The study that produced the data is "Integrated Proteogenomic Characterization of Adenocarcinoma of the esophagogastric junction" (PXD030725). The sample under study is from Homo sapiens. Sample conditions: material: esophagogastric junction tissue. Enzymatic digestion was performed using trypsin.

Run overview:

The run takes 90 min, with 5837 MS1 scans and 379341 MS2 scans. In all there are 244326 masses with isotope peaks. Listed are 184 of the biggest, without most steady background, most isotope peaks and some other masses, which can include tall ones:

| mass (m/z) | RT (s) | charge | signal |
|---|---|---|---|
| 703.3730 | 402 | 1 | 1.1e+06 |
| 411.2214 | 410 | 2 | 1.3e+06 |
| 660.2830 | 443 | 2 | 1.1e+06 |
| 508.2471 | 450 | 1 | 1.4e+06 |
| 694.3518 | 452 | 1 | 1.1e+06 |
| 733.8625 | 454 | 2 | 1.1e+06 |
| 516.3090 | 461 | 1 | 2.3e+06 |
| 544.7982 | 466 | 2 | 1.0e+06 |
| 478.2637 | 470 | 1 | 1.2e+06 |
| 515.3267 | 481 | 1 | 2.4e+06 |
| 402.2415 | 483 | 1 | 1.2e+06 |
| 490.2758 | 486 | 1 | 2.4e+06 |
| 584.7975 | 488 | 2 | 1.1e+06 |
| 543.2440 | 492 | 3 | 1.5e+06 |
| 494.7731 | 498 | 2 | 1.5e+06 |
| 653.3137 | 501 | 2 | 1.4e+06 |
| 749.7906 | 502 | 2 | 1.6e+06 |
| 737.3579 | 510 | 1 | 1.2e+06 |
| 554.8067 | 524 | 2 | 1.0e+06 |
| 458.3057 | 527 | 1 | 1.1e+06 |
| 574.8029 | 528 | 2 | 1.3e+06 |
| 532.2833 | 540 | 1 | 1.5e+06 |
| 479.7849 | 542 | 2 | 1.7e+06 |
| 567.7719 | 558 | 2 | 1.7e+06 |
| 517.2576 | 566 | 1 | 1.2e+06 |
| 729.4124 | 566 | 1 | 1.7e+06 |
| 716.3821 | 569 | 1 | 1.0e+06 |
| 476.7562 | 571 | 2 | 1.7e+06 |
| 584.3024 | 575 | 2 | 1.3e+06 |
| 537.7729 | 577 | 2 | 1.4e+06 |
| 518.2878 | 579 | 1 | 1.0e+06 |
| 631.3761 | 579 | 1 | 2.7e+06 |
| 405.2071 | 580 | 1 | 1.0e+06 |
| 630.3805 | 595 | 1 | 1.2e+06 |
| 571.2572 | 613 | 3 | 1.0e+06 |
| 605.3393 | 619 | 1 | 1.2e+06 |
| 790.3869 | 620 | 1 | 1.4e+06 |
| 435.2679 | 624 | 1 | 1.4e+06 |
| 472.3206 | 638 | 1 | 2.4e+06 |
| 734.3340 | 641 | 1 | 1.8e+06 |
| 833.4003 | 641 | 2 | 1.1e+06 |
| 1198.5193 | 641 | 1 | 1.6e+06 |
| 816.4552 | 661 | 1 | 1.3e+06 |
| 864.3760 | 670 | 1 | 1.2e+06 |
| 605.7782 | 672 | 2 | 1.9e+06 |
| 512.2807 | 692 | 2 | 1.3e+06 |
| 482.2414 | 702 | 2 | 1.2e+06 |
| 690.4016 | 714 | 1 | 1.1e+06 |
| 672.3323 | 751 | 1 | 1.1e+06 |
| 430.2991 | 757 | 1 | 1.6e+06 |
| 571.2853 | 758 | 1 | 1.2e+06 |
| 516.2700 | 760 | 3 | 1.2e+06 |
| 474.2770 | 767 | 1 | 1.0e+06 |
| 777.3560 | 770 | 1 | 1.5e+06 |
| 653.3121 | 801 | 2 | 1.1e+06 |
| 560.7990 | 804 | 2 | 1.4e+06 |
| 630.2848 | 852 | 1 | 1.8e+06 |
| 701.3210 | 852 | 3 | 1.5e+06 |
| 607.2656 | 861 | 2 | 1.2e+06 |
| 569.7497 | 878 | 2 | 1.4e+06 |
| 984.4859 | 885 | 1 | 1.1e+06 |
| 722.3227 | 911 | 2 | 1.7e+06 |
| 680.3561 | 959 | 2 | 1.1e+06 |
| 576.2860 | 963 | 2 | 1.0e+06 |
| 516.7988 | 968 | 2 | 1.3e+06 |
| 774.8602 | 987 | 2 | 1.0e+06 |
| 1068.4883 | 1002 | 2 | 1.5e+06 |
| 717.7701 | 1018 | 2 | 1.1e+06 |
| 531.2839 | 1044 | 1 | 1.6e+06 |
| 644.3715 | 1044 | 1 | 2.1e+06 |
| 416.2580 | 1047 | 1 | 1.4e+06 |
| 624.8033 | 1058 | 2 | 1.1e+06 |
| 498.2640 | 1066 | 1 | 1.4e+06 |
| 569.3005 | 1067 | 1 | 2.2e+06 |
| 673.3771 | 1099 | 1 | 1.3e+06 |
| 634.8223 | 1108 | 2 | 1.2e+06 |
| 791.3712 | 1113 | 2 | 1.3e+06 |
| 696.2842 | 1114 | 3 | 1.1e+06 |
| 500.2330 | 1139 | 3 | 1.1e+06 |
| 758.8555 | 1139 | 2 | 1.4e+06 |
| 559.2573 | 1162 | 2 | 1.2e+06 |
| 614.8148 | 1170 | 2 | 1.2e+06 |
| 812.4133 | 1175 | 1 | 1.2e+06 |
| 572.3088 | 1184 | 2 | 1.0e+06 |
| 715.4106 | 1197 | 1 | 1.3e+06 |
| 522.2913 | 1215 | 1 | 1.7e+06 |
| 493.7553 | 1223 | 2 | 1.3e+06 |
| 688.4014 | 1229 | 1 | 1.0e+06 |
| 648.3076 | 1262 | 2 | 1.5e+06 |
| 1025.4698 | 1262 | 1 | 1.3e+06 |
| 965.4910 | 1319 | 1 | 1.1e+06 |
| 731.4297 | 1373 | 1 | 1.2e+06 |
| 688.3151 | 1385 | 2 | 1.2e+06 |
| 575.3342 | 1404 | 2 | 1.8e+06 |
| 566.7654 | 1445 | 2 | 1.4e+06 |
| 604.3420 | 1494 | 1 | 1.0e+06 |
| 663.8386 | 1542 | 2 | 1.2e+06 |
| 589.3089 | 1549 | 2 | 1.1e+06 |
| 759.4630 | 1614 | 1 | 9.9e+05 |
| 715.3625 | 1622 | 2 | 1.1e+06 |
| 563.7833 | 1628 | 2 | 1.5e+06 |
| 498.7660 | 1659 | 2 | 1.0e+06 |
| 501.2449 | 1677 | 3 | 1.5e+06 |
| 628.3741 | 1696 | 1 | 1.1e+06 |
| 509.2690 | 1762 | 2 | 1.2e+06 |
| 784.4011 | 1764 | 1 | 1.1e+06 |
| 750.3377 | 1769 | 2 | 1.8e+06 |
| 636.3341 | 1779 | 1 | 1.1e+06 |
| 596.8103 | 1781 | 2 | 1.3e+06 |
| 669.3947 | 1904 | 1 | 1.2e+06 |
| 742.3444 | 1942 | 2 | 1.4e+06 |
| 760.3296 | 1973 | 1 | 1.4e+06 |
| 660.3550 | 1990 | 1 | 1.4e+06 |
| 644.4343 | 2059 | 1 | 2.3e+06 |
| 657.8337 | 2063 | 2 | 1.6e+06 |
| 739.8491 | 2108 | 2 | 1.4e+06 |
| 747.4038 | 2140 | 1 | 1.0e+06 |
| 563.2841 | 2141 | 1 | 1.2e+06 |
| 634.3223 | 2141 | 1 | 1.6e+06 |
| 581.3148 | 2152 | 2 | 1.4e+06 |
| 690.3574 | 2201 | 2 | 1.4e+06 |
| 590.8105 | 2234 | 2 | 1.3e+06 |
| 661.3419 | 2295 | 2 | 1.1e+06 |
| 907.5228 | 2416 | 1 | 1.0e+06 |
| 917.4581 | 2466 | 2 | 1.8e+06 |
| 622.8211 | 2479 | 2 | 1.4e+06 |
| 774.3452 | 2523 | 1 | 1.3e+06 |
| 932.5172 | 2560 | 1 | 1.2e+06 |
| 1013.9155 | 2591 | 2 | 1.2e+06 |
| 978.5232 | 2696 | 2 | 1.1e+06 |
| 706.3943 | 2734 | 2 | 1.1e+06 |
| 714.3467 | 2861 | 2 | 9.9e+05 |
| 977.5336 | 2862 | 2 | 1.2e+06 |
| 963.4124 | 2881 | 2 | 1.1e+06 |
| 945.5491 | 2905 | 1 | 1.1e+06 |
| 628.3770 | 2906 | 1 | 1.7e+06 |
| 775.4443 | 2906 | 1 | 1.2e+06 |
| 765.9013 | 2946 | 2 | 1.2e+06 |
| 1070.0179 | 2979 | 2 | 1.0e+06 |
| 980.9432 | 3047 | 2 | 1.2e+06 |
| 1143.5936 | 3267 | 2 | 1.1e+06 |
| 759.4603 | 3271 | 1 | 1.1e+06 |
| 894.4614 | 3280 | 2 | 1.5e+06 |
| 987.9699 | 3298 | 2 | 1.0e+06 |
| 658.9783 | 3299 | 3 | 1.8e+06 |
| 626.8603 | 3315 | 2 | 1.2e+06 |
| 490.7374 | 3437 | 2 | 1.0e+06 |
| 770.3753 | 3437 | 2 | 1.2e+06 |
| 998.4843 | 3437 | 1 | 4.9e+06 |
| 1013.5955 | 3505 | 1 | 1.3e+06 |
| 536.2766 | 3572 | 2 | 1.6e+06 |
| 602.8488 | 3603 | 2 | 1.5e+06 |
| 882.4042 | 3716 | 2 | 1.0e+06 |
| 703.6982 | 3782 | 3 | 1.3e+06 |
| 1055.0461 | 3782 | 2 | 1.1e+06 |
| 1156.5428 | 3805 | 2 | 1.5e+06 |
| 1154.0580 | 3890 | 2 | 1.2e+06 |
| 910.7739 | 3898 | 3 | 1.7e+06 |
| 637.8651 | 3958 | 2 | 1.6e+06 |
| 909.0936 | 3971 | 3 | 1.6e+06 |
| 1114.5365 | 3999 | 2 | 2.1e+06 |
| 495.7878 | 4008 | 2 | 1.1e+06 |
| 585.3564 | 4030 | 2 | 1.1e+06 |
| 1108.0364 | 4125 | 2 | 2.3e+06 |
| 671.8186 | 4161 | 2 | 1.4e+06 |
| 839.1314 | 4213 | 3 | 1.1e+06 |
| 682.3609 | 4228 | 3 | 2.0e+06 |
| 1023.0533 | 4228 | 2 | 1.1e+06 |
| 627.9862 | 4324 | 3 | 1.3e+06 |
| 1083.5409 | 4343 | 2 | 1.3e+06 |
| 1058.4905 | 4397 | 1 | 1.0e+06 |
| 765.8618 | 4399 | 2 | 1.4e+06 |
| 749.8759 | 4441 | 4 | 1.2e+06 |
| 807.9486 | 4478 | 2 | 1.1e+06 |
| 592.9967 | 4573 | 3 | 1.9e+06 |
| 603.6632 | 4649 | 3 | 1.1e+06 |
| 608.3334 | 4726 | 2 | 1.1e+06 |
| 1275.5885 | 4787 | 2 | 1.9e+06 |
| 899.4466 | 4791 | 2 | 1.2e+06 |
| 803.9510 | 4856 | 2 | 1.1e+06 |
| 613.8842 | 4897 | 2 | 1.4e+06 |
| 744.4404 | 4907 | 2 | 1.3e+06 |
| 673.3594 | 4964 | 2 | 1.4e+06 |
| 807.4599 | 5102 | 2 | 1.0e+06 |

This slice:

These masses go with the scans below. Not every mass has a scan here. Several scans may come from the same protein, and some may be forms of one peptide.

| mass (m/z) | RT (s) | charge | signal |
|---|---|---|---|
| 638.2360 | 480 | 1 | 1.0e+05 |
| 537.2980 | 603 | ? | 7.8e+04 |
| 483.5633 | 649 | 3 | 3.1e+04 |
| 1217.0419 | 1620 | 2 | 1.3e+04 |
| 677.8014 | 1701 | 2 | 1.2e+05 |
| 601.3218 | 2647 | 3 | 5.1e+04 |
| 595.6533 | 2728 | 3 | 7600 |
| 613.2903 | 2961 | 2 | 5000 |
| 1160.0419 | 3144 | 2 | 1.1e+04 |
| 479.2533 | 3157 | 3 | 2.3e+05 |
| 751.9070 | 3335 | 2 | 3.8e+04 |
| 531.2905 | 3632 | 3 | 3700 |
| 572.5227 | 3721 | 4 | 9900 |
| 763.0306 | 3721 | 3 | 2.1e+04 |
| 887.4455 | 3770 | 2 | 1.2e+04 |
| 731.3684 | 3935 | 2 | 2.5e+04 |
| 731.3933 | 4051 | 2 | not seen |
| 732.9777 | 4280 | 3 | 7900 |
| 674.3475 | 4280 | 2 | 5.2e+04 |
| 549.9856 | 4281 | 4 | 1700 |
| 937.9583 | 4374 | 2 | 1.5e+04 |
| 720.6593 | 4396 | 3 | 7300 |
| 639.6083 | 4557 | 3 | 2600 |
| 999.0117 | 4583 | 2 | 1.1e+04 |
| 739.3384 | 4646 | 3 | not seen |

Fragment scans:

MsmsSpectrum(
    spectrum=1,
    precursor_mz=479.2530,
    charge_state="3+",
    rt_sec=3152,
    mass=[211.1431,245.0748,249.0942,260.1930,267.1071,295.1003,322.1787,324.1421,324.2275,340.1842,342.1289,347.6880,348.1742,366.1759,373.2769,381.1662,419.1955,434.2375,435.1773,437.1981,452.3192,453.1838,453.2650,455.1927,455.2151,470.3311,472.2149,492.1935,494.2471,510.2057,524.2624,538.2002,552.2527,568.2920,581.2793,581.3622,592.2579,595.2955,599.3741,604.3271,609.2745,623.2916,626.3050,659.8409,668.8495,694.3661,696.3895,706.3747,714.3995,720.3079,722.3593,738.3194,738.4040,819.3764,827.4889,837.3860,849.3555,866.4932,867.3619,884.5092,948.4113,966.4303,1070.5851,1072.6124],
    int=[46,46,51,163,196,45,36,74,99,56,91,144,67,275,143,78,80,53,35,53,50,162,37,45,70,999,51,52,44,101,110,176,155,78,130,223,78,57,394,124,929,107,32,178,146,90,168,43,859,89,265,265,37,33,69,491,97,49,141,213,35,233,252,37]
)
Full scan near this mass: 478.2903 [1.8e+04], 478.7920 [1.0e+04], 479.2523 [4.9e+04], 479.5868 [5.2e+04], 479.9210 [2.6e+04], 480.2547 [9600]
Annotation: 260.19 = y2 +LK, 373.28 = y3 +L, 470.33 = y4 +P, 599.37 = y5 +E, 714.40 = y6 +D, 827.49 = y7 +L, 884.51 = y8 +G, 1070.59 = y9 +W, 604.33 = y10++ +H, 668.85 = y11++ +E, 366.18 = b3 +VEH, 552.25 = b4 +W, 609.27 = b5 +G, 722.36 = b6 +L, 837.39 = b7 +D, 419.20 = b7++, 966.43 = b8 +E, 452.32 = y4-H2O, 581.36 = y5-H2O, 696.39 = y6-H2O, 866.49 = y8-H2O, 434.24 = y8-NH3++, 659.84 = y11-H2O++, 819.38 = b7-H2O, 948.41 = b8-H2O, 524.26 = a4, 581.28 = a5, 694.37 = a6, 211.14 = PL internal, 245.07 = DE internal, 267.11 = EH internal, 324.14 = HW internal, 324.23 = PLL internal, 340.18 = EPL internal, 342.13 = DEP internal, 381.17 = HWG internal, 435.18 = EHW-H2O internal, 453.18 = EHW internal, 455.22 = LDEP internal, 472.21 = WGLD internal, 494.25 = HWGL internal, 510.21 = EHWG internal
Ranking:
- VEHWGLDEPLLK (confidence 0.99)
Source protein: HLA class II histocompatibility antigen, DR alpha chain (HLA-DRA, P01903) (or a close relative)

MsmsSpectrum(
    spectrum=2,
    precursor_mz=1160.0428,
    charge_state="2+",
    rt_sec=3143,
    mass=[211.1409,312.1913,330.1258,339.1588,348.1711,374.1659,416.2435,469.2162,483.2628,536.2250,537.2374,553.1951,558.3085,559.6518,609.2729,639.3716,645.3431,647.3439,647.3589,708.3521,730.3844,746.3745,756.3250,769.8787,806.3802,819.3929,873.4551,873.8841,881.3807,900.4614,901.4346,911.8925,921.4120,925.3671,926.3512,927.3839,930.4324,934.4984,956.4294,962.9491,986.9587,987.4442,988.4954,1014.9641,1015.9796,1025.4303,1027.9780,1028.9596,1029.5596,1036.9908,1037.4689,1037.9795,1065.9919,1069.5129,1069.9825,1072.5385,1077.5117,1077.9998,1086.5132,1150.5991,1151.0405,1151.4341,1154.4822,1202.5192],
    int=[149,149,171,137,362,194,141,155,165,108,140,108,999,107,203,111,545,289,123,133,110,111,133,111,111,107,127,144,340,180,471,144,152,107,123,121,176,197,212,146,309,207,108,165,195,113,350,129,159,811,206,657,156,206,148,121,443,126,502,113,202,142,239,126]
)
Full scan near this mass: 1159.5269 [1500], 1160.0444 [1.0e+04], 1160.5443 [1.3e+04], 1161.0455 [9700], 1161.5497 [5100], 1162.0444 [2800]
Annotation: 348.17 = y3 +TVE, 558.31 = y5 +PL, 645.34 = y6 +S, 746.37 = y7 +T, 1029.56 = y10 +PSV, 536.23 = b5, 925.37 = b8 +TC[Carbamidomethyl]Q, 881.38 = b16++, 1036.99 = b19++ +PLT, 1086.51 = b20++ +V, 1014.96 = y18-NH3++, 921.41 = b17-NH3++, 1027.98 = b19-H2O++, 1077.51 = b20-H2O++, 1078.00 = b20-NH3++, 1151.04 = p-H2O++, 312.19 = PLT internal
Ranking:
- SGEVYTC[Carbamidomethyl]QVEHPSVTSPLTVE (confidence 0.35)
Source protein: HLA class II histocompatibility antigen, DRB1 beta chain (HLA-DRB1, P01911) (or a close relative), if the peptide is right

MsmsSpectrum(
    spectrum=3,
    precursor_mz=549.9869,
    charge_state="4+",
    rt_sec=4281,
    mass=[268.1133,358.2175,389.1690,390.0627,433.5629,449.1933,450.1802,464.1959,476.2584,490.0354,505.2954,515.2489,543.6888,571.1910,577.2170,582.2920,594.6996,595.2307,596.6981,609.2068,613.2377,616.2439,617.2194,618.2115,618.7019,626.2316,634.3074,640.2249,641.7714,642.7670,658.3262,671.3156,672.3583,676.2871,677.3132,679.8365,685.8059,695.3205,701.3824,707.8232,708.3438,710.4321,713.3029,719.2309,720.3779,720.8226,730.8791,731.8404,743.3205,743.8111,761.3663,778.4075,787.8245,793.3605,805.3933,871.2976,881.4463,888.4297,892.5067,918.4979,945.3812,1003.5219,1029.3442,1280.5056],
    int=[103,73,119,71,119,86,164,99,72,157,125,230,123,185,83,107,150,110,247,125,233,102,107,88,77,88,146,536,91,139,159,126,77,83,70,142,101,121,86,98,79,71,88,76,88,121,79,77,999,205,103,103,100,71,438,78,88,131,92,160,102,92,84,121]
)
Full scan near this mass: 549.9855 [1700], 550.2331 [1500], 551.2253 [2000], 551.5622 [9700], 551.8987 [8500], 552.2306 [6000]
Annotation: 450.18 = y3 +DC[Carbamidomethyl]R, 613.24 = y4 +Y, 640.22 = y10++, 658.33 = b5, 805.39 = b6 +F, 918.50 = b7 +L, 685.81 = b11++, 743.32 = b12++ +D, 595.23 = y4-H2O
Ranking:
- FHYLPFLPSTEDVYDC[Carbamidomethyl]R, carrying a calcium ion in place of two protons (+37.947 Da) at an undetermined site (confidence 0.40)
Source protein: HLA class II histocompatibility antigen, DR alpha chain (HLA-DRA, P01903), if the peptide is right

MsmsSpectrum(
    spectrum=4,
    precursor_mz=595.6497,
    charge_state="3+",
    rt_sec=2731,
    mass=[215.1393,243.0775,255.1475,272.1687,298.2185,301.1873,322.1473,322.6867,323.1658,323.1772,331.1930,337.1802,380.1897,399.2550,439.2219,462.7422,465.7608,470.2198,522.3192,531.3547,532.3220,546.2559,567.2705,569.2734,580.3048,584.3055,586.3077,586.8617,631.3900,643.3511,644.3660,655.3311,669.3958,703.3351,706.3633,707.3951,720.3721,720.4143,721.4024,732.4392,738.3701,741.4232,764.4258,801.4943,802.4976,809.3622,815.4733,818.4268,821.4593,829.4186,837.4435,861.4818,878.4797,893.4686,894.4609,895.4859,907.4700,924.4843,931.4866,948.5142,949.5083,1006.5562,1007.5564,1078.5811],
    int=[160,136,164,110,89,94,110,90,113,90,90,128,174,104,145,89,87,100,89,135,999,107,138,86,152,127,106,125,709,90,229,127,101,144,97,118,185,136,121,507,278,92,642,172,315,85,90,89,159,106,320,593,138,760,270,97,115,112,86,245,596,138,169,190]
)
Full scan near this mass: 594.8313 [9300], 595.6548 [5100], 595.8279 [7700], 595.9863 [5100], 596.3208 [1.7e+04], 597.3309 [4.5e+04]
Annotation: 272.17 = y2 +PR, 532.32 = y4 +FL, 631.39 = y5 +V, 732.44 = y6 +T, 861.48 = y7 +E, 948.51 = y8 +S, 380.19 = b4, 580.30 = b6 +VT, 738.37 = b8 +TG, 837.44 = b9 +V, 924.48 = b10 +S, 462.74 = b10++, 931.49 = y8-NH3, 465.76 = y8-H2O++, 720.37 = b8-H2O, 569.27 = b12-NH3++, 255.15 = a3
Ranking:
- N[Ammonia-loss]GKPVTTGVSETVFLPR (confidence 0.70)
Source protein: HLA class II histocompatibility antigen, DR alpha chain (HLA-DRA, P01903), if the peptide is right

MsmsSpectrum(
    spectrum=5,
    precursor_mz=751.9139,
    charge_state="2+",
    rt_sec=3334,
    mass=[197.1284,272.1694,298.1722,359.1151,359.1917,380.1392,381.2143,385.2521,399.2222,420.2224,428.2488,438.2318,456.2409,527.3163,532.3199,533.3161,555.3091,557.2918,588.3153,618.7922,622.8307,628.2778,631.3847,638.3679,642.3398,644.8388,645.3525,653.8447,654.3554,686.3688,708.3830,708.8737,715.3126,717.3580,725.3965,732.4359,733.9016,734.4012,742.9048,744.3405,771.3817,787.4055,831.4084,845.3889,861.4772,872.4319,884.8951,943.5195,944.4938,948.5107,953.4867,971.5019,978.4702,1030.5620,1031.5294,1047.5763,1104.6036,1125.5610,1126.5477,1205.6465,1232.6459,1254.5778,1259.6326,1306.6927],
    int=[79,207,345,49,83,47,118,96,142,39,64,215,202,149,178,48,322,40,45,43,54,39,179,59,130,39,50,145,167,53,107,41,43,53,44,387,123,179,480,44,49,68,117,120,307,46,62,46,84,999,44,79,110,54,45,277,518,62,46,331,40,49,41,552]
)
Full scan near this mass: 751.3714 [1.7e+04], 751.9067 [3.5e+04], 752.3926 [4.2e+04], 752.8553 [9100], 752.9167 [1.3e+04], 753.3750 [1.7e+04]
Annotation: 272.17 = y2 +PR, 385.25 = y3 +L, 532.32 = y4 +F, 631.38 = y5 +V, 732.44 = y6 +T, 861.48 = y7 +E, 948.51 = y8 +S, 1047.58 = y9 +V, 1104.60 = y10 +G, 1205.65 = y11 +T, 1306.69 = y12 +T, 653.84 = y12++, 197.13 = b2 +PV, 298.17 = b3 +T, 399.22 = b4 +T, 456.24 = b5 +G, 555.31 = b6 +V, 642.34 = b7 +S, 771.38 = b8 +E, 872.43 = b9 +T, 971.50 = b10 +V, 1030.56 = y9-NH3, 644.84 = y12-H2O++, 381.21 = b4-H2O, 438.23 = b5-H2O, 953.49 = b10-H2O, 428.25 = a5, 527.32 = a6, 742.90 = p-H2O++, 359.19 = VTTG internal
Ranking:
- PVTTGVSETVFLPR (confidence 0.99)
Source protein: HLA class II histocompatibility antigen, DR alpha chain (HLA-DRA, P01903)

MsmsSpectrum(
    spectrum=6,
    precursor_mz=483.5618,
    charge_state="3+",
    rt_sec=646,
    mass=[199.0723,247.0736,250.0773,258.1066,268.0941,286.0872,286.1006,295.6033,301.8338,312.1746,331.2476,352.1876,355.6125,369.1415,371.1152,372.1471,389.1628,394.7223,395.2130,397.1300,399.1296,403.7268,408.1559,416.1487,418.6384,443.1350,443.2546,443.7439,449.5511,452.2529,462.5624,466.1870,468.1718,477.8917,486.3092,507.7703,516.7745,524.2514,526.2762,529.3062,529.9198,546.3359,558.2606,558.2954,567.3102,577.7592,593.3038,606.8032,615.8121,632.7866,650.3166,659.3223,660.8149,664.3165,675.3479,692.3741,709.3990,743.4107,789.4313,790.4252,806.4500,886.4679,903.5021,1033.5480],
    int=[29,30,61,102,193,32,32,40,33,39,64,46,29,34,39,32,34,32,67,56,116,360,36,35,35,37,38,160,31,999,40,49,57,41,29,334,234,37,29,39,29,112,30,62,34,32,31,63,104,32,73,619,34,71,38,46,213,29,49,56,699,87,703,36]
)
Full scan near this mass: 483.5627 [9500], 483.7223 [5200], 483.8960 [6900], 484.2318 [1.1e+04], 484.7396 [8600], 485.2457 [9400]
Annotation: 903.50 = y9, 452.25 = y9++, 516.77 = y10++ +E, 660.81 = y12++ +C[Carbamidomethyl]Q, 886.47 = y9-NH3, 443.74 = y9-NH3++, 507.77 = y10-H2O++, 389.16 = a3, 477.89 = p-NH3+++
Ranking:
- QC[Carbamidomethyl]QEGVVTESGVR (confidence 0.30)
- GGGGDGGGQGGKGGFGAR (confidence 0.20)
Source protein: BMP-binding endothelial regulator protein (BMPER, Q8N8U9), if the peptide is right

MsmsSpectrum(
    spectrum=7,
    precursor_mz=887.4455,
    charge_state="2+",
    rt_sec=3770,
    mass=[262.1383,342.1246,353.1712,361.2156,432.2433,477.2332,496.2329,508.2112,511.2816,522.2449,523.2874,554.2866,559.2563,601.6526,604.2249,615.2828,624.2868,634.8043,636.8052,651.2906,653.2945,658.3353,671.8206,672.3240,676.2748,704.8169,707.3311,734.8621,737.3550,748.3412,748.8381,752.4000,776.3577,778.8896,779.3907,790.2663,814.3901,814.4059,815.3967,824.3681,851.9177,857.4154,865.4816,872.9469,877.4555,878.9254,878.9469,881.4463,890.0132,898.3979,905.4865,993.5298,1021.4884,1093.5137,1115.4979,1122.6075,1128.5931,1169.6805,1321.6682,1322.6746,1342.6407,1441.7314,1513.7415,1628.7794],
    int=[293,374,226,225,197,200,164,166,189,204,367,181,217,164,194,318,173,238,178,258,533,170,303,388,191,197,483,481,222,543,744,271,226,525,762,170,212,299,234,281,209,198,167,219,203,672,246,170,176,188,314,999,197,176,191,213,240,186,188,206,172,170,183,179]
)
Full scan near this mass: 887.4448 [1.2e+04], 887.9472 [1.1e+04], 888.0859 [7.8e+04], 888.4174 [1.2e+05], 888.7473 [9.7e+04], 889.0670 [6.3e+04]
Annotation: none
Ranking: no peptide assigned

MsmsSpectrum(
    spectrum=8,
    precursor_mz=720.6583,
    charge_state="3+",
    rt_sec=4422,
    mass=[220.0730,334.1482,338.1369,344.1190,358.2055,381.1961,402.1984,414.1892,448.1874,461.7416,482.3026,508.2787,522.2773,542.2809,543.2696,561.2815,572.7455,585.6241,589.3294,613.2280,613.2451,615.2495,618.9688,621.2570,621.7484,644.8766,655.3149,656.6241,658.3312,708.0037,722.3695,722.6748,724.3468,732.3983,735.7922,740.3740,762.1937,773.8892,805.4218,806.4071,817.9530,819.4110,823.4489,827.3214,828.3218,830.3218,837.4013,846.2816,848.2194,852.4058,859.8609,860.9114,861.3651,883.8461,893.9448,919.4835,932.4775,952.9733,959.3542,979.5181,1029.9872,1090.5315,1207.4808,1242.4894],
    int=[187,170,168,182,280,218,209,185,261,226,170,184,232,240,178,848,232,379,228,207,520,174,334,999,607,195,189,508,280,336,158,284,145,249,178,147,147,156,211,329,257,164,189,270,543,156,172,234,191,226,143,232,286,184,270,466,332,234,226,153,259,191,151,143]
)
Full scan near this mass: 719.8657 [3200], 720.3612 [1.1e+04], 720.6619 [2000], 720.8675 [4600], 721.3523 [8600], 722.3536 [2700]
Annotation: 828.32 = y6, 1242.49 = y10, 621.75 = y10++, 561.28 = b4, 658.33 = b5 +P, 508.28 = b8++ +FLP, 724.35 = b12++, 773.89 = b13++ +V, 613.25 = y10-NH3++, 543.27 = b4-H2O
Ranking:
- FHYLPFLPSTEDVYDC[Carbamidomethyl]R[Deamidated] (confidence 0.35)
Source protein: HLA class II histocompatibility antigen, DR alpha chain (HLA-DRA, P01903), if the peptide is right

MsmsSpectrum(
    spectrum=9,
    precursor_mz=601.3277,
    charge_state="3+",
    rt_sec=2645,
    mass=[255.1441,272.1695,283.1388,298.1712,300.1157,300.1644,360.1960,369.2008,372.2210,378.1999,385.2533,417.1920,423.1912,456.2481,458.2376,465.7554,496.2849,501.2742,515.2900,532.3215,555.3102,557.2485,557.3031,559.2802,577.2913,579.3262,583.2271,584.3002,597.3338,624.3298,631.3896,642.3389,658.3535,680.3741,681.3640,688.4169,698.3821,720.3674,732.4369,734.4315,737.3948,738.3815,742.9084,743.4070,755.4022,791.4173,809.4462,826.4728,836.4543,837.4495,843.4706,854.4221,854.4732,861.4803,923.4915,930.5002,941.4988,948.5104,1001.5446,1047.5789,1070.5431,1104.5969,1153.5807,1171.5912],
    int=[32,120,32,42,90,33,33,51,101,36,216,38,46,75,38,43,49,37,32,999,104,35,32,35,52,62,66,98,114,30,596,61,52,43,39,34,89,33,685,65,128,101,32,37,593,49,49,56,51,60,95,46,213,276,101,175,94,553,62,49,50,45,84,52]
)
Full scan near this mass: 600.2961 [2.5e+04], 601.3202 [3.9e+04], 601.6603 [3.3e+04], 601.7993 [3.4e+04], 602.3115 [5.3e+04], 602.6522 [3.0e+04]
Compared with scan 5, this peptide measures about 299.15 Da heavier. The peaks in common include scan 5's y3, y4, y5, y6, y7, y8, y9 and y10. Shifted by that mass: that scan's b2 to 496.28 (b5 here), b3 to 597.33 (b6 here), b4 to 698.38 (b7 here), b5 to 755.40 (b8 here), b6 to 854.47 (b9 here).
Annotation: 272.17 = y2 +PR, 385.25 = y3 +L, 532.32 = y4 +F, 631.39 = y5 +V, 732.44 = y6 +T, 861.48 = y7 +E, 948.51 = y8 +S, 1047.58 = y9 +V, 1104.60 = y10 +G, 300.16 = b3 +NGK, 496.28 = b5 +PV, 597.33 = b6 +T, 698.38 = b7 +T, 755.40 = b8 +G, 378.20 = b8++, 854.47 = b9 +V, 941.50 = b10 +S, 1070.54 = b11 +E, 1171.59 = b12 +T, 255.14 = y2-NH3, 515.29 = y4-NH3, 843.47 = y7-H2O, 930.50 = y8-H2O, 465.76 = y8-H2O++, 742.91 = y14-H2O++, 283.14 = b3-NH3, 579.33 = b6-H2O, 680.37 = b7-H2O, 737.39 = b8-H2O, 738.38 = b8-NH3, 369.20 = b8-H2O++, 836.45 = b9-H2O, 837.45 = b9-NH3, 923.49 = b10-H2O, 1153.58 = b12-H2O, 577.29 = b12-H2O++, 826.47 = a9, 555.31 = PVTTGV internal, 743.41 = y14-H2O++ iso1
Ranking:
- NGKPVTTGVSETVFLPR (confidence 0.99)
Source protein: HLA class II histocompatibility antigen, DR alpha chain (HLA-DRA, P01903)

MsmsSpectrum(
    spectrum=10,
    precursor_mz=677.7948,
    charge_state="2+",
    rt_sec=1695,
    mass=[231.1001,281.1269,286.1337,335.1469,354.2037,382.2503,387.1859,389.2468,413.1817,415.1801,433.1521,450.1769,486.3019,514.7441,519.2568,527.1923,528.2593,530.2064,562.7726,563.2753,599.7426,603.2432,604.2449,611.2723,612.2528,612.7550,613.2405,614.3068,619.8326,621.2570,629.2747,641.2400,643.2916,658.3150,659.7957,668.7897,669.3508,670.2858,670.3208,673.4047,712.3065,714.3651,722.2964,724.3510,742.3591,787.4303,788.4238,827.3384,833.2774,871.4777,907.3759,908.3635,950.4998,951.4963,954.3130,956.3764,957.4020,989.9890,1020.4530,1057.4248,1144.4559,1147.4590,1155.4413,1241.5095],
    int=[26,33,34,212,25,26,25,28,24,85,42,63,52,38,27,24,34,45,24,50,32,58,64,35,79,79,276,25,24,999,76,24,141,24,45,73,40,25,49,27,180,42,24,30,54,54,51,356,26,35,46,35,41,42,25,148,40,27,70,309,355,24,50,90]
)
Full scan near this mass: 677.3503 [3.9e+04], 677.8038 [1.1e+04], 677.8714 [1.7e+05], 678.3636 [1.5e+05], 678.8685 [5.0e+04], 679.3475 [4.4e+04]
Annotation: 335.15 = y2 +C[Carbamidomethyl]R, 450.18 = y3 +D, 613.24 = y4 +Y, 712.31 = y5 +V, 827.34 = y6 +D, 956.38 = y7 +E, 1057.42 = y8 +T, 1144.46 = y9 +S, 1241.51 = y10 +P, 621.26 = y10++, 528.26 = b5, 643.29 = b6 +D, 742.36 = b7 +V, 1020.45 = b9 +YD, 433.15 = y3-NH3, 612.25 = y10-H2O++, 724.35 = b7-H2O, 714.37 = a7, 668.79 = p-H2O++, 415.18 = PSTE internal, 530.21 = PSTED internal, 629.27 = PSTEDV internal, 612.76 = y10-H2O++ iso1
Ranking:
- LPSTEDVYDC[Carbamidomethyl]R (confidence 0.99)
Source protein: HLA class II histocompatibility antigen, DR alpha chain (HLA-DRA, P01903)

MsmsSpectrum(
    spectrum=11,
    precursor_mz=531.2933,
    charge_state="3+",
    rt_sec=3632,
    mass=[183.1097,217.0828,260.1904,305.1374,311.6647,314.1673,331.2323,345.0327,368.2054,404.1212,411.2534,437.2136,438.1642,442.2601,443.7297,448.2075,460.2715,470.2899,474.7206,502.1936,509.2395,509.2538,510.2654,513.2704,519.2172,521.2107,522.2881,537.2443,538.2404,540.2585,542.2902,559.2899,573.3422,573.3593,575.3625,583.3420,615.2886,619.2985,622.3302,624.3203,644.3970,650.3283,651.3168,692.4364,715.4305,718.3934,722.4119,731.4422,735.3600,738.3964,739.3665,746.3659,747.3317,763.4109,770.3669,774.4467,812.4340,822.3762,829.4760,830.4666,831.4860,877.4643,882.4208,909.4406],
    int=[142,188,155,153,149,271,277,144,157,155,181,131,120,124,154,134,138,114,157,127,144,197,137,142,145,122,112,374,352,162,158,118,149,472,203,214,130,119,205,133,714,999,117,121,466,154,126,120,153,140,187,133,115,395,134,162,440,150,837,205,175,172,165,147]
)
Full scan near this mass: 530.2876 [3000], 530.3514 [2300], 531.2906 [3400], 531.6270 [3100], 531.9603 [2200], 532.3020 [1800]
Annotation: 331.23 = y3 +ALK, 460.27 = y4 +E, 573.36 = y5 +I, 644.40 = y6 +A, 715.43 = y7 +A, 829.48 = y8 +N, 537.24 = b5, 650.33 = b6 +L, 763.41 = b7 +L, 877.46 = b8 +N, 510.27 = b10++ +AA, 442.26 = y4-H2O, 738.40 = y14-NH3++, 622.33 = b12-H2O++, 437.21 = HGEL internal
Ranking:
- VNHGELLNAAIEALK (confidence 0.99)
Source protein: CDKN2A-interacting protein (CDKN2AIP, Q9NXV6)

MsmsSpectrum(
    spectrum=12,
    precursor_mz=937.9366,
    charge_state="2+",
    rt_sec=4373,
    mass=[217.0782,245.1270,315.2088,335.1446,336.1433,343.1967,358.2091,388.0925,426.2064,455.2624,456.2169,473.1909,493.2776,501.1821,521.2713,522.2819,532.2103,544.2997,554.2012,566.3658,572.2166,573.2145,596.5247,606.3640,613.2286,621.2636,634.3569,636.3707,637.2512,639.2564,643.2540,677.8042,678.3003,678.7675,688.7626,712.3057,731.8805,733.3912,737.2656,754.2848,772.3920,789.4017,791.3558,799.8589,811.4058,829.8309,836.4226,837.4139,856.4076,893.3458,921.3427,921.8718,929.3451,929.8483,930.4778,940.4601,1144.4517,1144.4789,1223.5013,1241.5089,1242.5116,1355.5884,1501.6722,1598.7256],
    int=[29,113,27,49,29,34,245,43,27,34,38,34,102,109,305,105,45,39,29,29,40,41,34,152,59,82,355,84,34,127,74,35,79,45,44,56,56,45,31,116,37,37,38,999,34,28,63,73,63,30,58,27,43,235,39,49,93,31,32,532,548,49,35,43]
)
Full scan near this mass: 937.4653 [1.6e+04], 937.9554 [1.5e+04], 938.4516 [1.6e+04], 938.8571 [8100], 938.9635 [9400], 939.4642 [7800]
Against scan 10, the neutral mass is about 520.28 Da heavier. Shared peaks include scan 10's y2, y4, y5, y9, y10 and y10++.
Annotation: 335.14 = y2 +C[Carbamidomethyl]R, 613.23 = y4 +YD, 712.31 = y5 +V, 1144.45 = y9, 1241.51 = y10 +P, 621.26 = y10++, 677.80 = y11++ +L, 1501.67 = y12 +F, 1598.73 = y13 +P, 799.86 = y13++, 856.41 = y14++ +L, 521.27 = b4, 634.36 = b5 +L, 1223.50 = y10-H2O, 791.36 = y13-NH3++, 493.28 = a4, 606.36 = a5, 245.13 = PF internal, 358.21 = LPF internal, 455.26 = PFLP internal, 1242.51 = y10 iso1
Ranking:
- YLPFLPSTEDVYDC[Carbamidomethyl]R (confidence 0.99)
Source protein: HLA class II histocompatibility antigen, DR alpha chain (HLA-DRA, P01903)

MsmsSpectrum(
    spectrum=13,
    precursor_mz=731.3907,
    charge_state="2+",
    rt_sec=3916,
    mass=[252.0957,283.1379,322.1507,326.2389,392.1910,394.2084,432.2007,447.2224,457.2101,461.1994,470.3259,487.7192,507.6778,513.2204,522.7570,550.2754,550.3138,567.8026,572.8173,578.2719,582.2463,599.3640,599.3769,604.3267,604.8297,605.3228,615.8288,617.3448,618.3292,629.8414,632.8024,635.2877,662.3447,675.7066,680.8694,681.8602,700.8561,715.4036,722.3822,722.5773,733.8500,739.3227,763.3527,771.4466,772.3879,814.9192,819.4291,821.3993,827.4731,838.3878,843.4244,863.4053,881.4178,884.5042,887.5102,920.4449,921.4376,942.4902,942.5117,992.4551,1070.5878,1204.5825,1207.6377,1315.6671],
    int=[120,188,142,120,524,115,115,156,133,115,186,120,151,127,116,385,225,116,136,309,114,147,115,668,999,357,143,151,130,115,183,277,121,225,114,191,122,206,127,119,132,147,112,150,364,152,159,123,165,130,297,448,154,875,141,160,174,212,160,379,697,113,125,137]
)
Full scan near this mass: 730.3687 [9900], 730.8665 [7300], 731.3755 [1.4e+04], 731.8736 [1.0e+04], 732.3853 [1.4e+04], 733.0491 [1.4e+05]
Compared with scan 1, this peptide measures about 26.03 Da heavier. Recurring here: that scan's y4, y5, y7, y8, y9 and y10++. Moved by the same mass, divided by the ion's charge: scan 1's b4 to 578.27, b7 to 863.41, b7++ to 432.20, b8 to 992.46.
Annotation: 470.33 = y4, 599.38 = y5 +E, 827.47 = y7 +LD, 884.50 = y8 +G, 1070.59 = y9 +W, 1207.64 = y10 +H, 604.33 = y10++, 392.19 = b3 +[Delta:H(2)C(2)]-VEH, 578.27 = b4 +W, 635.29 = b5 +G, 863.41 = b7 +LD, 432.20 = b7++, 992.46 = b8 +E, 1315.67 = b11 +PLL, 487.72 = b8-H2O++, 550.28 = a4, 722.38 = p-H2O++
Ranking:
- [Delta:H(2)C(2)]-VEHWGLDEPLLK (confidence 0.60)
Source protein: HLA class II histocompatibility antigen, DR alpha chain (HLA-DRA, P01903) (or a close relative), if the peptide is right

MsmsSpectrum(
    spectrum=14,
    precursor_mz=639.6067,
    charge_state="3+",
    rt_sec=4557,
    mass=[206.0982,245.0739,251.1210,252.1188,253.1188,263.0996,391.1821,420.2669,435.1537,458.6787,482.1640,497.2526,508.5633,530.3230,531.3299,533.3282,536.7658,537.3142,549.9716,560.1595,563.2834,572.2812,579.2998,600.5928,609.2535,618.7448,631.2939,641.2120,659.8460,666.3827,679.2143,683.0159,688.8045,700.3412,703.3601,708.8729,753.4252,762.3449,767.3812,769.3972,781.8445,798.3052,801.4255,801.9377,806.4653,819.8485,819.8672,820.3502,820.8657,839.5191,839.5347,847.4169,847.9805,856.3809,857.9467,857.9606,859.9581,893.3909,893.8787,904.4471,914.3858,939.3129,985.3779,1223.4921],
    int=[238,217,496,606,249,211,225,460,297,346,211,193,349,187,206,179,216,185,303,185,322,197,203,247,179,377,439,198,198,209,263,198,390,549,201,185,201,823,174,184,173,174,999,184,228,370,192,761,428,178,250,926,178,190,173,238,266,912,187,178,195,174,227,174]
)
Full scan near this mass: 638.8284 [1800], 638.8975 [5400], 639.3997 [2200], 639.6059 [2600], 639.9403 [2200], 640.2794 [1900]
Annotation: 563.28 = y5, 700.34 = y6 +H, 847.42 = y7 +F, 631.29 = y11++, 688.80 = y12++ +D, 762.34 = y13++ +F, 508.56 = y13+++, 819.87 = y14++ +D, 893.39 = y15++ +F, 536.77 = y9-NH3++, 939.31 = b8-H2O, 251.12 = a2
Ranking:
- MFDFDGDEIFHVDMAK (confidence 0.99)
Source protein: HLA class II histocompatibility antigen, DR alpha chain (HLA-DRA, P01903)

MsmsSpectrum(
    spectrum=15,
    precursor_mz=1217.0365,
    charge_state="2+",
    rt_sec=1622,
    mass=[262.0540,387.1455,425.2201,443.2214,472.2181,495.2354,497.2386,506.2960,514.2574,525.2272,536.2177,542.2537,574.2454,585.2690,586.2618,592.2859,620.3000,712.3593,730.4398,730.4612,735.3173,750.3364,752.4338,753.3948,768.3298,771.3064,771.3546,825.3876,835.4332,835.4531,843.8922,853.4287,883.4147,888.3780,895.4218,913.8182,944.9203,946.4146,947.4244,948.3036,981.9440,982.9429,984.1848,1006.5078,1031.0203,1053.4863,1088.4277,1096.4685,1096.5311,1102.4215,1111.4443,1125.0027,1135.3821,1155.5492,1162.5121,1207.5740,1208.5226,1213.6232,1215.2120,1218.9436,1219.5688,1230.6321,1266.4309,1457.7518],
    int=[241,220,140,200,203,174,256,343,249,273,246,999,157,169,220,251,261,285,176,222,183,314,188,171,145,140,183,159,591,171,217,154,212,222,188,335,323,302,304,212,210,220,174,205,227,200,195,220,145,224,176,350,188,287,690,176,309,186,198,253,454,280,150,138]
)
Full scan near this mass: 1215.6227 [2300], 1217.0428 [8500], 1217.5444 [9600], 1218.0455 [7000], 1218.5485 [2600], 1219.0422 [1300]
Annotation: 620.30 = y6, 735.32 = y7 +D, 946.41 = y21++, 981.94 = y22++ +A, 542.25 = b6, 895.42 = b11, 1053.49 = b13 +AS, 525.23 = b6-NH3, 750.34 = b9-NH3, 514.26 = a6, 1208.52 = p-NH3++
Ranking:
- NAGDLAPAGGAASASTDEAADAESGTR (confidence 0.60)
Source protein: CDKN2A-interacting protein (CDKN2AIP, Q9NXV6), if the peptide is right

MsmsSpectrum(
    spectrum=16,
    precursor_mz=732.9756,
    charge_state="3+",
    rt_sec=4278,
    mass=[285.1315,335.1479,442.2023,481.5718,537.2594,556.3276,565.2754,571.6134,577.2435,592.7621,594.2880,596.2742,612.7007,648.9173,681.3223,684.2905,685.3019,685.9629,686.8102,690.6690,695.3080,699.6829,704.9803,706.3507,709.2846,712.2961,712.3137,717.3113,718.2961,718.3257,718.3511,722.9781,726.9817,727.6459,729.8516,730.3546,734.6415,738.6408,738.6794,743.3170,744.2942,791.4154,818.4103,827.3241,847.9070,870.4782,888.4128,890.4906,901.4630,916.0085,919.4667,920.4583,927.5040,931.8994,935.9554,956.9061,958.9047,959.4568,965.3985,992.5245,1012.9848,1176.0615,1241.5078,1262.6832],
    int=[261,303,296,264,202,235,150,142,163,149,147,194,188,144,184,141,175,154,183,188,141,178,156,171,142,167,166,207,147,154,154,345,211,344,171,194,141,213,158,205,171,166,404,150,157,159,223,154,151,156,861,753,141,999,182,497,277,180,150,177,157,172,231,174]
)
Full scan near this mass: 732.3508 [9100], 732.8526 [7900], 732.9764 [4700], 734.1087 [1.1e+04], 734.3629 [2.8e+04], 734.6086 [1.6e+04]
Annotation: none
Ranking: unassigned

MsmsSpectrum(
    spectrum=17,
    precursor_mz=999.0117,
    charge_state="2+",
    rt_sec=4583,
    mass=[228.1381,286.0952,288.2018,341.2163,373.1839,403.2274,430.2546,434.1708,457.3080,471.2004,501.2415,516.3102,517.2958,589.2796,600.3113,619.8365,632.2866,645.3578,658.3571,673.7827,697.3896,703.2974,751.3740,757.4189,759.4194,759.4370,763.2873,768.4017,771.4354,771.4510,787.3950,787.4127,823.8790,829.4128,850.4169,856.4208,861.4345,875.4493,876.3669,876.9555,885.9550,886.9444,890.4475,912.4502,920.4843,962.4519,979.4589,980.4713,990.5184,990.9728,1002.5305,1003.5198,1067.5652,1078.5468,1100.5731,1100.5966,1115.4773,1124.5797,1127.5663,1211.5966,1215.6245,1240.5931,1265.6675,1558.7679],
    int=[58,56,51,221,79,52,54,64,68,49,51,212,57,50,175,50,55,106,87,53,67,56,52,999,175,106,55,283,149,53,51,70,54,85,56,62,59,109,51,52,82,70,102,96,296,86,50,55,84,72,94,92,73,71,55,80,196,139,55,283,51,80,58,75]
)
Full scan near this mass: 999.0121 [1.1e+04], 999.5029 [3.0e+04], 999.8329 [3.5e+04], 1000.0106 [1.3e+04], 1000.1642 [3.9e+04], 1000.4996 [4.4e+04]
Annotation: 403.23 = y3 +EVR, 516.31 = y4 +I, 757.42 = y7 +PGS, 920.48 = y8 +Y, 1067.57 = y9 +F, 1124.58 = y10 +G, 1211.60 = y11 +S, 228.14 = b2 +NL, 341.22 = b3 +L, 600.31 = b5 +VC[Carbamidomethyl], 1240.59 = b11, 768.40 = b7-H2O, 856.42 = b8-NH3, 912.45 = b9-H2O, 434.17 = C[Carbamidomethyl]SVS internal
Ranking:
- NLLVC[Carbamidomethyl]SVSGFYPGSIEVR (confidence 0.99)
Source protein: HLA class II histocompatibility antigen, DRB1 beta chain (HLA-DRB1, P01911) (or a close relative)

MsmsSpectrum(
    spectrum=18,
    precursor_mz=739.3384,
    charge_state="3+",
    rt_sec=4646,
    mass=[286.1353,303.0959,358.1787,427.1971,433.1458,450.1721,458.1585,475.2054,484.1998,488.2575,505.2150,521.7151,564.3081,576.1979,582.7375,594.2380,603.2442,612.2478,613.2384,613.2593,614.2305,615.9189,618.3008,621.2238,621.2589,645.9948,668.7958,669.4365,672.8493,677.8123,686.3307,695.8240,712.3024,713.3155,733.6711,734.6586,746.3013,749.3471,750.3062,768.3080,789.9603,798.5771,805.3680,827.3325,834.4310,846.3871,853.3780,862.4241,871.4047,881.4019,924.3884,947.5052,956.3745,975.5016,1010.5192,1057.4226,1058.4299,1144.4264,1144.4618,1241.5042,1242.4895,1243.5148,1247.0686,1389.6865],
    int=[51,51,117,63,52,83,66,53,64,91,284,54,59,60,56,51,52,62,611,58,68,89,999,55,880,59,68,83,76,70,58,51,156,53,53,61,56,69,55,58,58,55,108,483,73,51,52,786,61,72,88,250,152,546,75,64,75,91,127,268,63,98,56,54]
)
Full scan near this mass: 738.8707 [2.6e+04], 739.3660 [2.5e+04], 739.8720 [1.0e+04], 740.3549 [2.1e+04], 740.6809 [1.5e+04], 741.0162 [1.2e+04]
Annotation: 450.17 = y3 +DC[Carbamidomethyl]R, 613.24 = y4 +Y, 712.30 = y5 +V, 827.33 = y6 +D, 956.37 = y7 +E, 1057.42 = y8 +T, 1144.46 = y9 +S, 1241.50 = y10 +P, 621.26 = y10++, 677.81 = y11++ +L, 505.22 = b3 +[Carbamidomethyl]-FHY, 618.30 = b4 +L, 358.18 = b5++ +P, 862.42 = b6 +F, 975.50 = b7 +L, 488.26 = b7++, 1389.69 = b11, 433.15 = y3-NH3, 612.25 = y10-H2O++, 668.80 = y11-H2O++, 686.33 = b11-H2O++, 834.43 = a6, 947.51 = a7, 733.67 = p-NH3+++, 1058.43 = y8 iso1
Ranking:
- [Carbamidomethyl]-FHYLPFLPSTEDVYDC[Carbamidomethyl]R (confidence 0.35)
- FH[Carbamidomethyl]YLPFLPSTEDVYDC[Carbamidomethyl]R (confidence 0.35)
Source protein: HLA class II histocompatibility antigen, DR alpha chain (HLA-DRA, P01903), if the peptide is right

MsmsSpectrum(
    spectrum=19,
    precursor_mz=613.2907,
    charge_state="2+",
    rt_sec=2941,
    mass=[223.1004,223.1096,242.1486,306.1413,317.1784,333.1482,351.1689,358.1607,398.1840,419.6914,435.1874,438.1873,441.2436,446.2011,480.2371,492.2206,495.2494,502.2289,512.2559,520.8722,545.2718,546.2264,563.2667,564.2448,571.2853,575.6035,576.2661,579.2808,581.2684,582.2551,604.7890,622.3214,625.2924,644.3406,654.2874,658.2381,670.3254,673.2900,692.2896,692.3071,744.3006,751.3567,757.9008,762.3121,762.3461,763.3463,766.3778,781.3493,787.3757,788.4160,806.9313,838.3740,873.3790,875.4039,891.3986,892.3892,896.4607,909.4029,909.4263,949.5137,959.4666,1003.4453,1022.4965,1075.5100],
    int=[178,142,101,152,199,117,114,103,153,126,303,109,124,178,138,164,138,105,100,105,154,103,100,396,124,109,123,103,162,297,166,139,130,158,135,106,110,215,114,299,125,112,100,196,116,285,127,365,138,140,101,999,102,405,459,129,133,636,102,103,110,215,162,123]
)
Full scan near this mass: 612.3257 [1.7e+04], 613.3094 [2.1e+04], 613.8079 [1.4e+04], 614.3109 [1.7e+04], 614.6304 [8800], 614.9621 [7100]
Annotation: 317.18 = y3 +LAN, 644.34 = y7, 306.14 = b3 +FAS, 582.26 = b5 +FE, 781.35 = b7 +AQ, 838.37 = b8 +G, 909.40 = b9 +A, 1022.50 = b10 +L, 564.24 = b5-H2O, 763.35 = b7-H2O, 891.40 = b9-H2O, 892.39 = b9-NH3, 1075.51 = b11-H2O, 604.79 = p-NH3++, 242.15 = GAL internal, 435.19 = ASFE internal
Ranking:
- FASFEAQGALAN (confidence 0.98)
Source protein: HLA class II histocompatibility antigen, DR alpha chain (HLA-DRA, P01903)

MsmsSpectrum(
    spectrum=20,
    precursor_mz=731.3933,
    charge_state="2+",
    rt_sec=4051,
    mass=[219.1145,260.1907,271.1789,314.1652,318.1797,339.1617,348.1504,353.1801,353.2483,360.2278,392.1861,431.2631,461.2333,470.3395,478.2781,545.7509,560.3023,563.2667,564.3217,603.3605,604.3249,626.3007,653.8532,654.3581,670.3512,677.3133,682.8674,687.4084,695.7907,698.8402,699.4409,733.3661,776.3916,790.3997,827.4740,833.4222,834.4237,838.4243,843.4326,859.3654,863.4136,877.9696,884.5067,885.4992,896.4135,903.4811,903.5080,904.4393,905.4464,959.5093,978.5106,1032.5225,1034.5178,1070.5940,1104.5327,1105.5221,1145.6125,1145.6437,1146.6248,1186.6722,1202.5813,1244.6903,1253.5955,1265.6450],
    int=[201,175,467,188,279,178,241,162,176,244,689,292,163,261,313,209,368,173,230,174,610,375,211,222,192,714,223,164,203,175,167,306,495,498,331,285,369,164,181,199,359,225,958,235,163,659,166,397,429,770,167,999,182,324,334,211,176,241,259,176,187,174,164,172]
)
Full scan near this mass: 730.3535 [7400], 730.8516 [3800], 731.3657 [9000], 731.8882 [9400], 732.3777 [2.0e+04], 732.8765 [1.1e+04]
Against scan 1, this peptide measures about 26.03 Da heavier. Recurring here: scan 1's y4, y7, y8, y9 and y10++. Moved by the same mass: that scan's b7 to 863.41.
Annotation: 470.34 = y4, 827.47 = y7 +LDE, 884.51 = y8 +G, 1070.59 = y9 +W, 604.32 = y10++ +H, 392.19 = b3 +[Delta:H(2)C(2)]-VEH, 863.41 = b7, 1202.58 = b10 +EPL
Ranking:
- [Delta:H(2)C(2)]-VEHWGLDEPLLK (confidence 0.75)
Source protein: HLA class II histocompatibility antigen, DR alpha chain (HLA-DRA, P01903) (or a close relative), if the peptide is right

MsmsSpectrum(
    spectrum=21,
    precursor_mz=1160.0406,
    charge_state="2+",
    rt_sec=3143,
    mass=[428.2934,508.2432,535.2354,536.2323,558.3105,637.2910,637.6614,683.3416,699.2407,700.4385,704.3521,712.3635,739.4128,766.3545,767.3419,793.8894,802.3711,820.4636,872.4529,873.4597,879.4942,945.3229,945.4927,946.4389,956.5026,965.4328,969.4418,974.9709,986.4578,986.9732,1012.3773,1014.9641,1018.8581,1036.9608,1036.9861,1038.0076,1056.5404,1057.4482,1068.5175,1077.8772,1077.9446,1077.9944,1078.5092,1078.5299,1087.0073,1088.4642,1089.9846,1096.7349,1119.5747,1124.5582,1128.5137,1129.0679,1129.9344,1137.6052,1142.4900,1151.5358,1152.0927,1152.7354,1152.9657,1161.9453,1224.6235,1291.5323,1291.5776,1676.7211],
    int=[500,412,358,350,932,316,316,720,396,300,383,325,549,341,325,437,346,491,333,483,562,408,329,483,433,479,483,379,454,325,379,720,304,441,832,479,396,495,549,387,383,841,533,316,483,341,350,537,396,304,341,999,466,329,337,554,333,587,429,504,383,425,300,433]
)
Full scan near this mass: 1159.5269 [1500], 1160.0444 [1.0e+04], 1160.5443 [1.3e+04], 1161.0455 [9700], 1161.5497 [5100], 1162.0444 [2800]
Annotation: 558.31 = y5, 536.23 = b5, 637.29 = b6 +T, 986.46 = b18++, 1036.99 = b19++ +T, 965.43 = y17-NH3++, 1014.96 = y18-NH3++, 1077.99 = b20-NH3++, 508.24 = a5, 1151.54 = p-NH3++
Ranking:
- SGEVYTC[Carbamidomethyl]QVEHPSVTSPLTVE (confidence 0.55)
Source protein: HLA class II histocompatibility antigen, DRB1 beta chain (HLA-DRB1, P01911) (or a close relative), if the peptide is right

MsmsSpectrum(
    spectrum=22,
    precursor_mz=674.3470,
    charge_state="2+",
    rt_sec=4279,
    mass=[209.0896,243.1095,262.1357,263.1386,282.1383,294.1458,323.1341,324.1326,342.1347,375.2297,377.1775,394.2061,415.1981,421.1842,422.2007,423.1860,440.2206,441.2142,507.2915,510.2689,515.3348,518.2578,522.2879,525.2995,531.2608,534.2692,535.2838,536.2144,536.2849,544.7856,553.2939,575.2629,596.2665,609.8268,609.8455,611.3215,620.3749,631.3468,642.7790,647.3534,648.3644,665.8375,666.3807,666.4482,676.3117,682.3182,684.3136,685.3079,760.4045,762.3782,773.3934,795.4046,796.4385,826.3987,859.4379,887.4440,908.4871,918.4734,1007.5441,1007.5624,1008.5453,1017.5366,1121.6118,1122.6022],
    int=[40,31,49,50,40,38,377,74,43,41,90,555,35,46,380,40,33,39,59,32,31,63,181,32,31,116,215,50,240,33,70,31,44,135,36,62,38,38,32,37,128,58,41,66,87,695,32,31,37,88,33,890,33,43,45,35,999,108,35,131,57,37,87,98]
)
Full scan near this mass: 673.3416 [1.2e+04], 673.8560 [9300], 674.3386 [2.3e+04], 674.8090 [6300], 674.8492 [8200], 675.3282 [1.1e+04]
Annotation: 262.14 = y2 +DK, 375.23 = y3 +I, 522.29 = y4 +F, 682.32 = y5 +C[Carbamidomethyl], 795.40 = y6 +I, 908.49 = y7 +L, 1007.56 = y8 +V, 1121.61 = y9 +N, 609.83 = y10++ +P, 440.22 = b4, 553.29 = b5 +L, 666.38 = b6 +I, 826.40 = b7 +C[Carbamidomethyl], 209.09 = b2-H2O, 323.13 = b3-H2O, 422.20 = b4-H2O, 423.19 = b4-NH3, 535.28 = b5-H2O, 648.36 = b6-H2O, 525.30 = a5, 665.84 = p-NH3++, 534.27 = LIC[Carbamidomethyl]F internal, 536.21 = C[Carbamidomethyl]FID internal
Ranking:
- EPNVLIC[Carbamidomethyl]FIDK (confidence 0.99)
Source protein: HLA class II histocompatibility antigen, DR alpha chain (HLA-DRA, P01903)

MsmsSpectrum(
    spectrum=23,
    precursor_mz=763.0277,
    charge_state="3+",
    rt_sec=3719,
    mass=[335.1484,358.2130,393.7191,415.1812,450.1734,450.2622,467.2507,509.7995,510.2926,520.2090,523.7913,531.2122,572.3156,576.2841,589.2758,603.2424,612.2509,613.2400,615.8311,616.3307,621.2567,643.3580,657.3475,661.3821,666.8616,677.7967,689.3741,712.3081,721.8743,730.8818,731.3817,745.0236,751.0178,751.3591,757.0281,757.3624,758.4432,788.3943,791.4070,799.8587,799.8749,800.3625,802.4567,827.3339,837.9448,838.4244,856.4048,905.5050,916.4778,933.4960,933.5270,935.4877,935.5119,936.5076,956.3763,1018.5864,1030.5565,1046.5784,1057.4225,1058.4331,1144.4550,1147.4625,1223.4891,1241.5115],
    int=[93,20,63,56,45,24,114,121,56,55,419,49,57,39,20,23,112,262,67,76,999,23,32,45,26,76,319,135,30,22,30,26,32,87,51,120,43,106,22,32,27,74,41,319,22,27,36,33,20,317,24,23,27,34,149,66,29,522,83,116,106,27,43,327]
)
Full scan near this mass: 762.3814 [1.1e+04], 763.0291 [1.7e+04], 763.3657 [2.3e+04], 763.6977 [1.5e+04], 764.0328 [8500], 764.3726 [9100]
Against scan 12, this peptide measures about 412.20 Da heavier. The peaks in common include that scan's y4, y5, y9, y10, y10++, y11++, y13++ and y14++. Shifted by that mass: that scan's b5 to 1046.58 (b8 here).
Annotation: 335.15 = y2 +C[Carbamidomethyl]R, 450.17 = y3 +D, 613.24 = y4 +Y, 712.31 = y5 +V, 827.33 = y6 +D, 956.38 = y7 +E, 1057.42 = y8 +T, 1144.46 = y9 +S, 1241.51 = y10 +P, 621.26 = y10++, 677.80 = y11++ +L, 799.86 = y13++ +PF, 856.40 = y14++ +L, 576.28 = b4, 689.37 = b5 +L, 393.72 = b6++ +P, 933.50 = b7 +F, 467.25 = b7++, 1046.58 = b8 +L, 523.79 = b8++, 572.32 = b9++ +P, 615.83 = b10++ +S, 730.88 = b12++ +TE, 788.39 = b13++ +D, 520.21 = y8-H2O++, 1223.49 = y10-H2O, 612.25 = y10-H2O++, 916.48 = b7-NH3, 657.35 = b11-H2O++, 721.87 = b12-H2O++, 661.38 = a5, 905.51 = a7, 1018.59 = a8, 757.03 = p-H2O+++, 757.36 = p-NH3+++, 358.21 = LPF internal, 415.18 = PSTE internal, 616.33 = b10++ iso1, 731.38 = b12++ iso1
Ranking:
- KFHYLPFLPSTEDVYDC[Carbamidomethyl]R (confidence 0.99)
Source protein: HLA class II histocompatibility antigen, DR alpha chain (HLA-DRA, P01903)

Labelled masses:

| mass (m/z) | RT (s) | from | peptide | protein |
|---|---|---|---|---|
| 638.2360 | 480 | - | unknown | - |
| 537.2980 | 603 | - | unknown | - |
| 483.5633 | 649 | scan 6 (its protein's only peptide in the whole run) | QC[Carbamidomethyl]QEGVVTESGVR (only a guess) | BMPER, if the peptide is right (rests on one peptide) |
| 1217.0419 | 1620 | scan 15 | NAGDLAPAGGAASASTDEAADAESGTR (uncertain) | CDKN2AIP, if the peptide is right |
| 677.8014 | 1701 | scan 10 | LPSTEDVYDC[Carbamidomethyl]R | HLA-DRA |
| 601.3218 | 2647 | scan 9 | NGKPVTTGVSETVFLPR | HLA-DRA |
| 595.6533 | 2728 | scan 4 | N[Ammonia-loss]GKPVTTGVSETVFLPR (uncertain) | HLA-DRA, if the peptide is right |
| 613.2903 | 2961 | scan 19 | FASFEAQGALAN | HLA-DRA |
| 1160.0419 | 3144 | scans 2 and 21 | SGEVYTC[Carbamidomethyl]QVEHPSVTSPLTVE (uncertain) | HLA-DRB1 (or a close relative), if the peptide is right |
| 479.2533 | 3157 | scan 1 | VEHWGLDEPLLK | HLA-DRA (or a close relative) |
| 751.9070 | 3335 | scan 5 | PVTTGVSETVFLPR | HLA-DRA |
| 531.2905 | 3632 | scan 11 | VNHGELLNAAIEALK | CDKN2AIP |
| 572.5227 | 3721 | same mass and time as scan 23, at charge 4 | KFHYLPFLPSTEDVYDC[Carbamidomethyl]R | HLA-DRA |
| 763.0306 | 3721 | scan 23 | KFHYLPFLPSTEDVYDC[Carbamidomethyl]R | HLA-DRA |
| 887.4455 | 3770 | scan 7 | unknown | - |
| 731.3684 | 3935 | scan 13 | [Delta:H(2)C(2)]-VEHWGLDEPLLK (uncertain) | HLA-DRA (or a close relative), if the peptide is right |
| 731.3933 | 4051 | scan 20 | [Delta:H(2)C(2)]-VEHWGLDEPLLK (uncertain) | HLA-DRA (or a close relative), if the peptide is right |
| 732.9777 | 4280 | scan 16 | unknown | - |
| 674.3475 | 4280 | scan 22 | EPNVLIC[Carbamidomethyl]FIDK | HLA-DRA |
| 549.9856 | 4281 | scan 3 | FHYLPFLPSTEDVYDC[Carbamidomethyl]R and a calcium ion in place of two protons (+37.947 Da), position not fixed by the fragments (only a guess) | HLA-DRA, if the peptide is right |
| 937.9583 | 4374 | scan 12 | YLPFLPSTEDVYDC[Carbamidomethyl]R | HLA-DRA |
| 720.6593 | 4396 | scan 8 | FHYLPFLPSTEDVYDC[Carbamidomethyl]R[Deamidated] (only a guess) | HLA-DRA, if the peptide is right |
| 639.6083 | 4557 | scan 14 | MFDFDGDEIFHVDMAK | HLA-DRA |
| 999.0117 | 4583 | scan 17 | NLLVC[Carbamidomethyl]SVSGFYPGSIEVR | HLA-DRB1 (or a close relative) |
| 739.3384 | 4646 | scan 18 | [Carbamidomethyl]-FHYLPFLPSTEDVYDC[Carbamidomethyl]R (only a guess) | HLA-DRA, if the peptide is right |

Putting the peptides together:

- Scans 1, 5, 9, 10, 12, 14, 19, 22 and 23: 9 peptides of HLA class II histocompatibility antigen, DR alpha chain (HLA-DRA, P01903). These scans cover residues 48-63, 76-87, 126-136, 149-165 and 172-201 of its 254 residues. 1 of the peptides could also come from a close relative. Scans 3, 4, 8, 13, 18 and 20 may belong here too.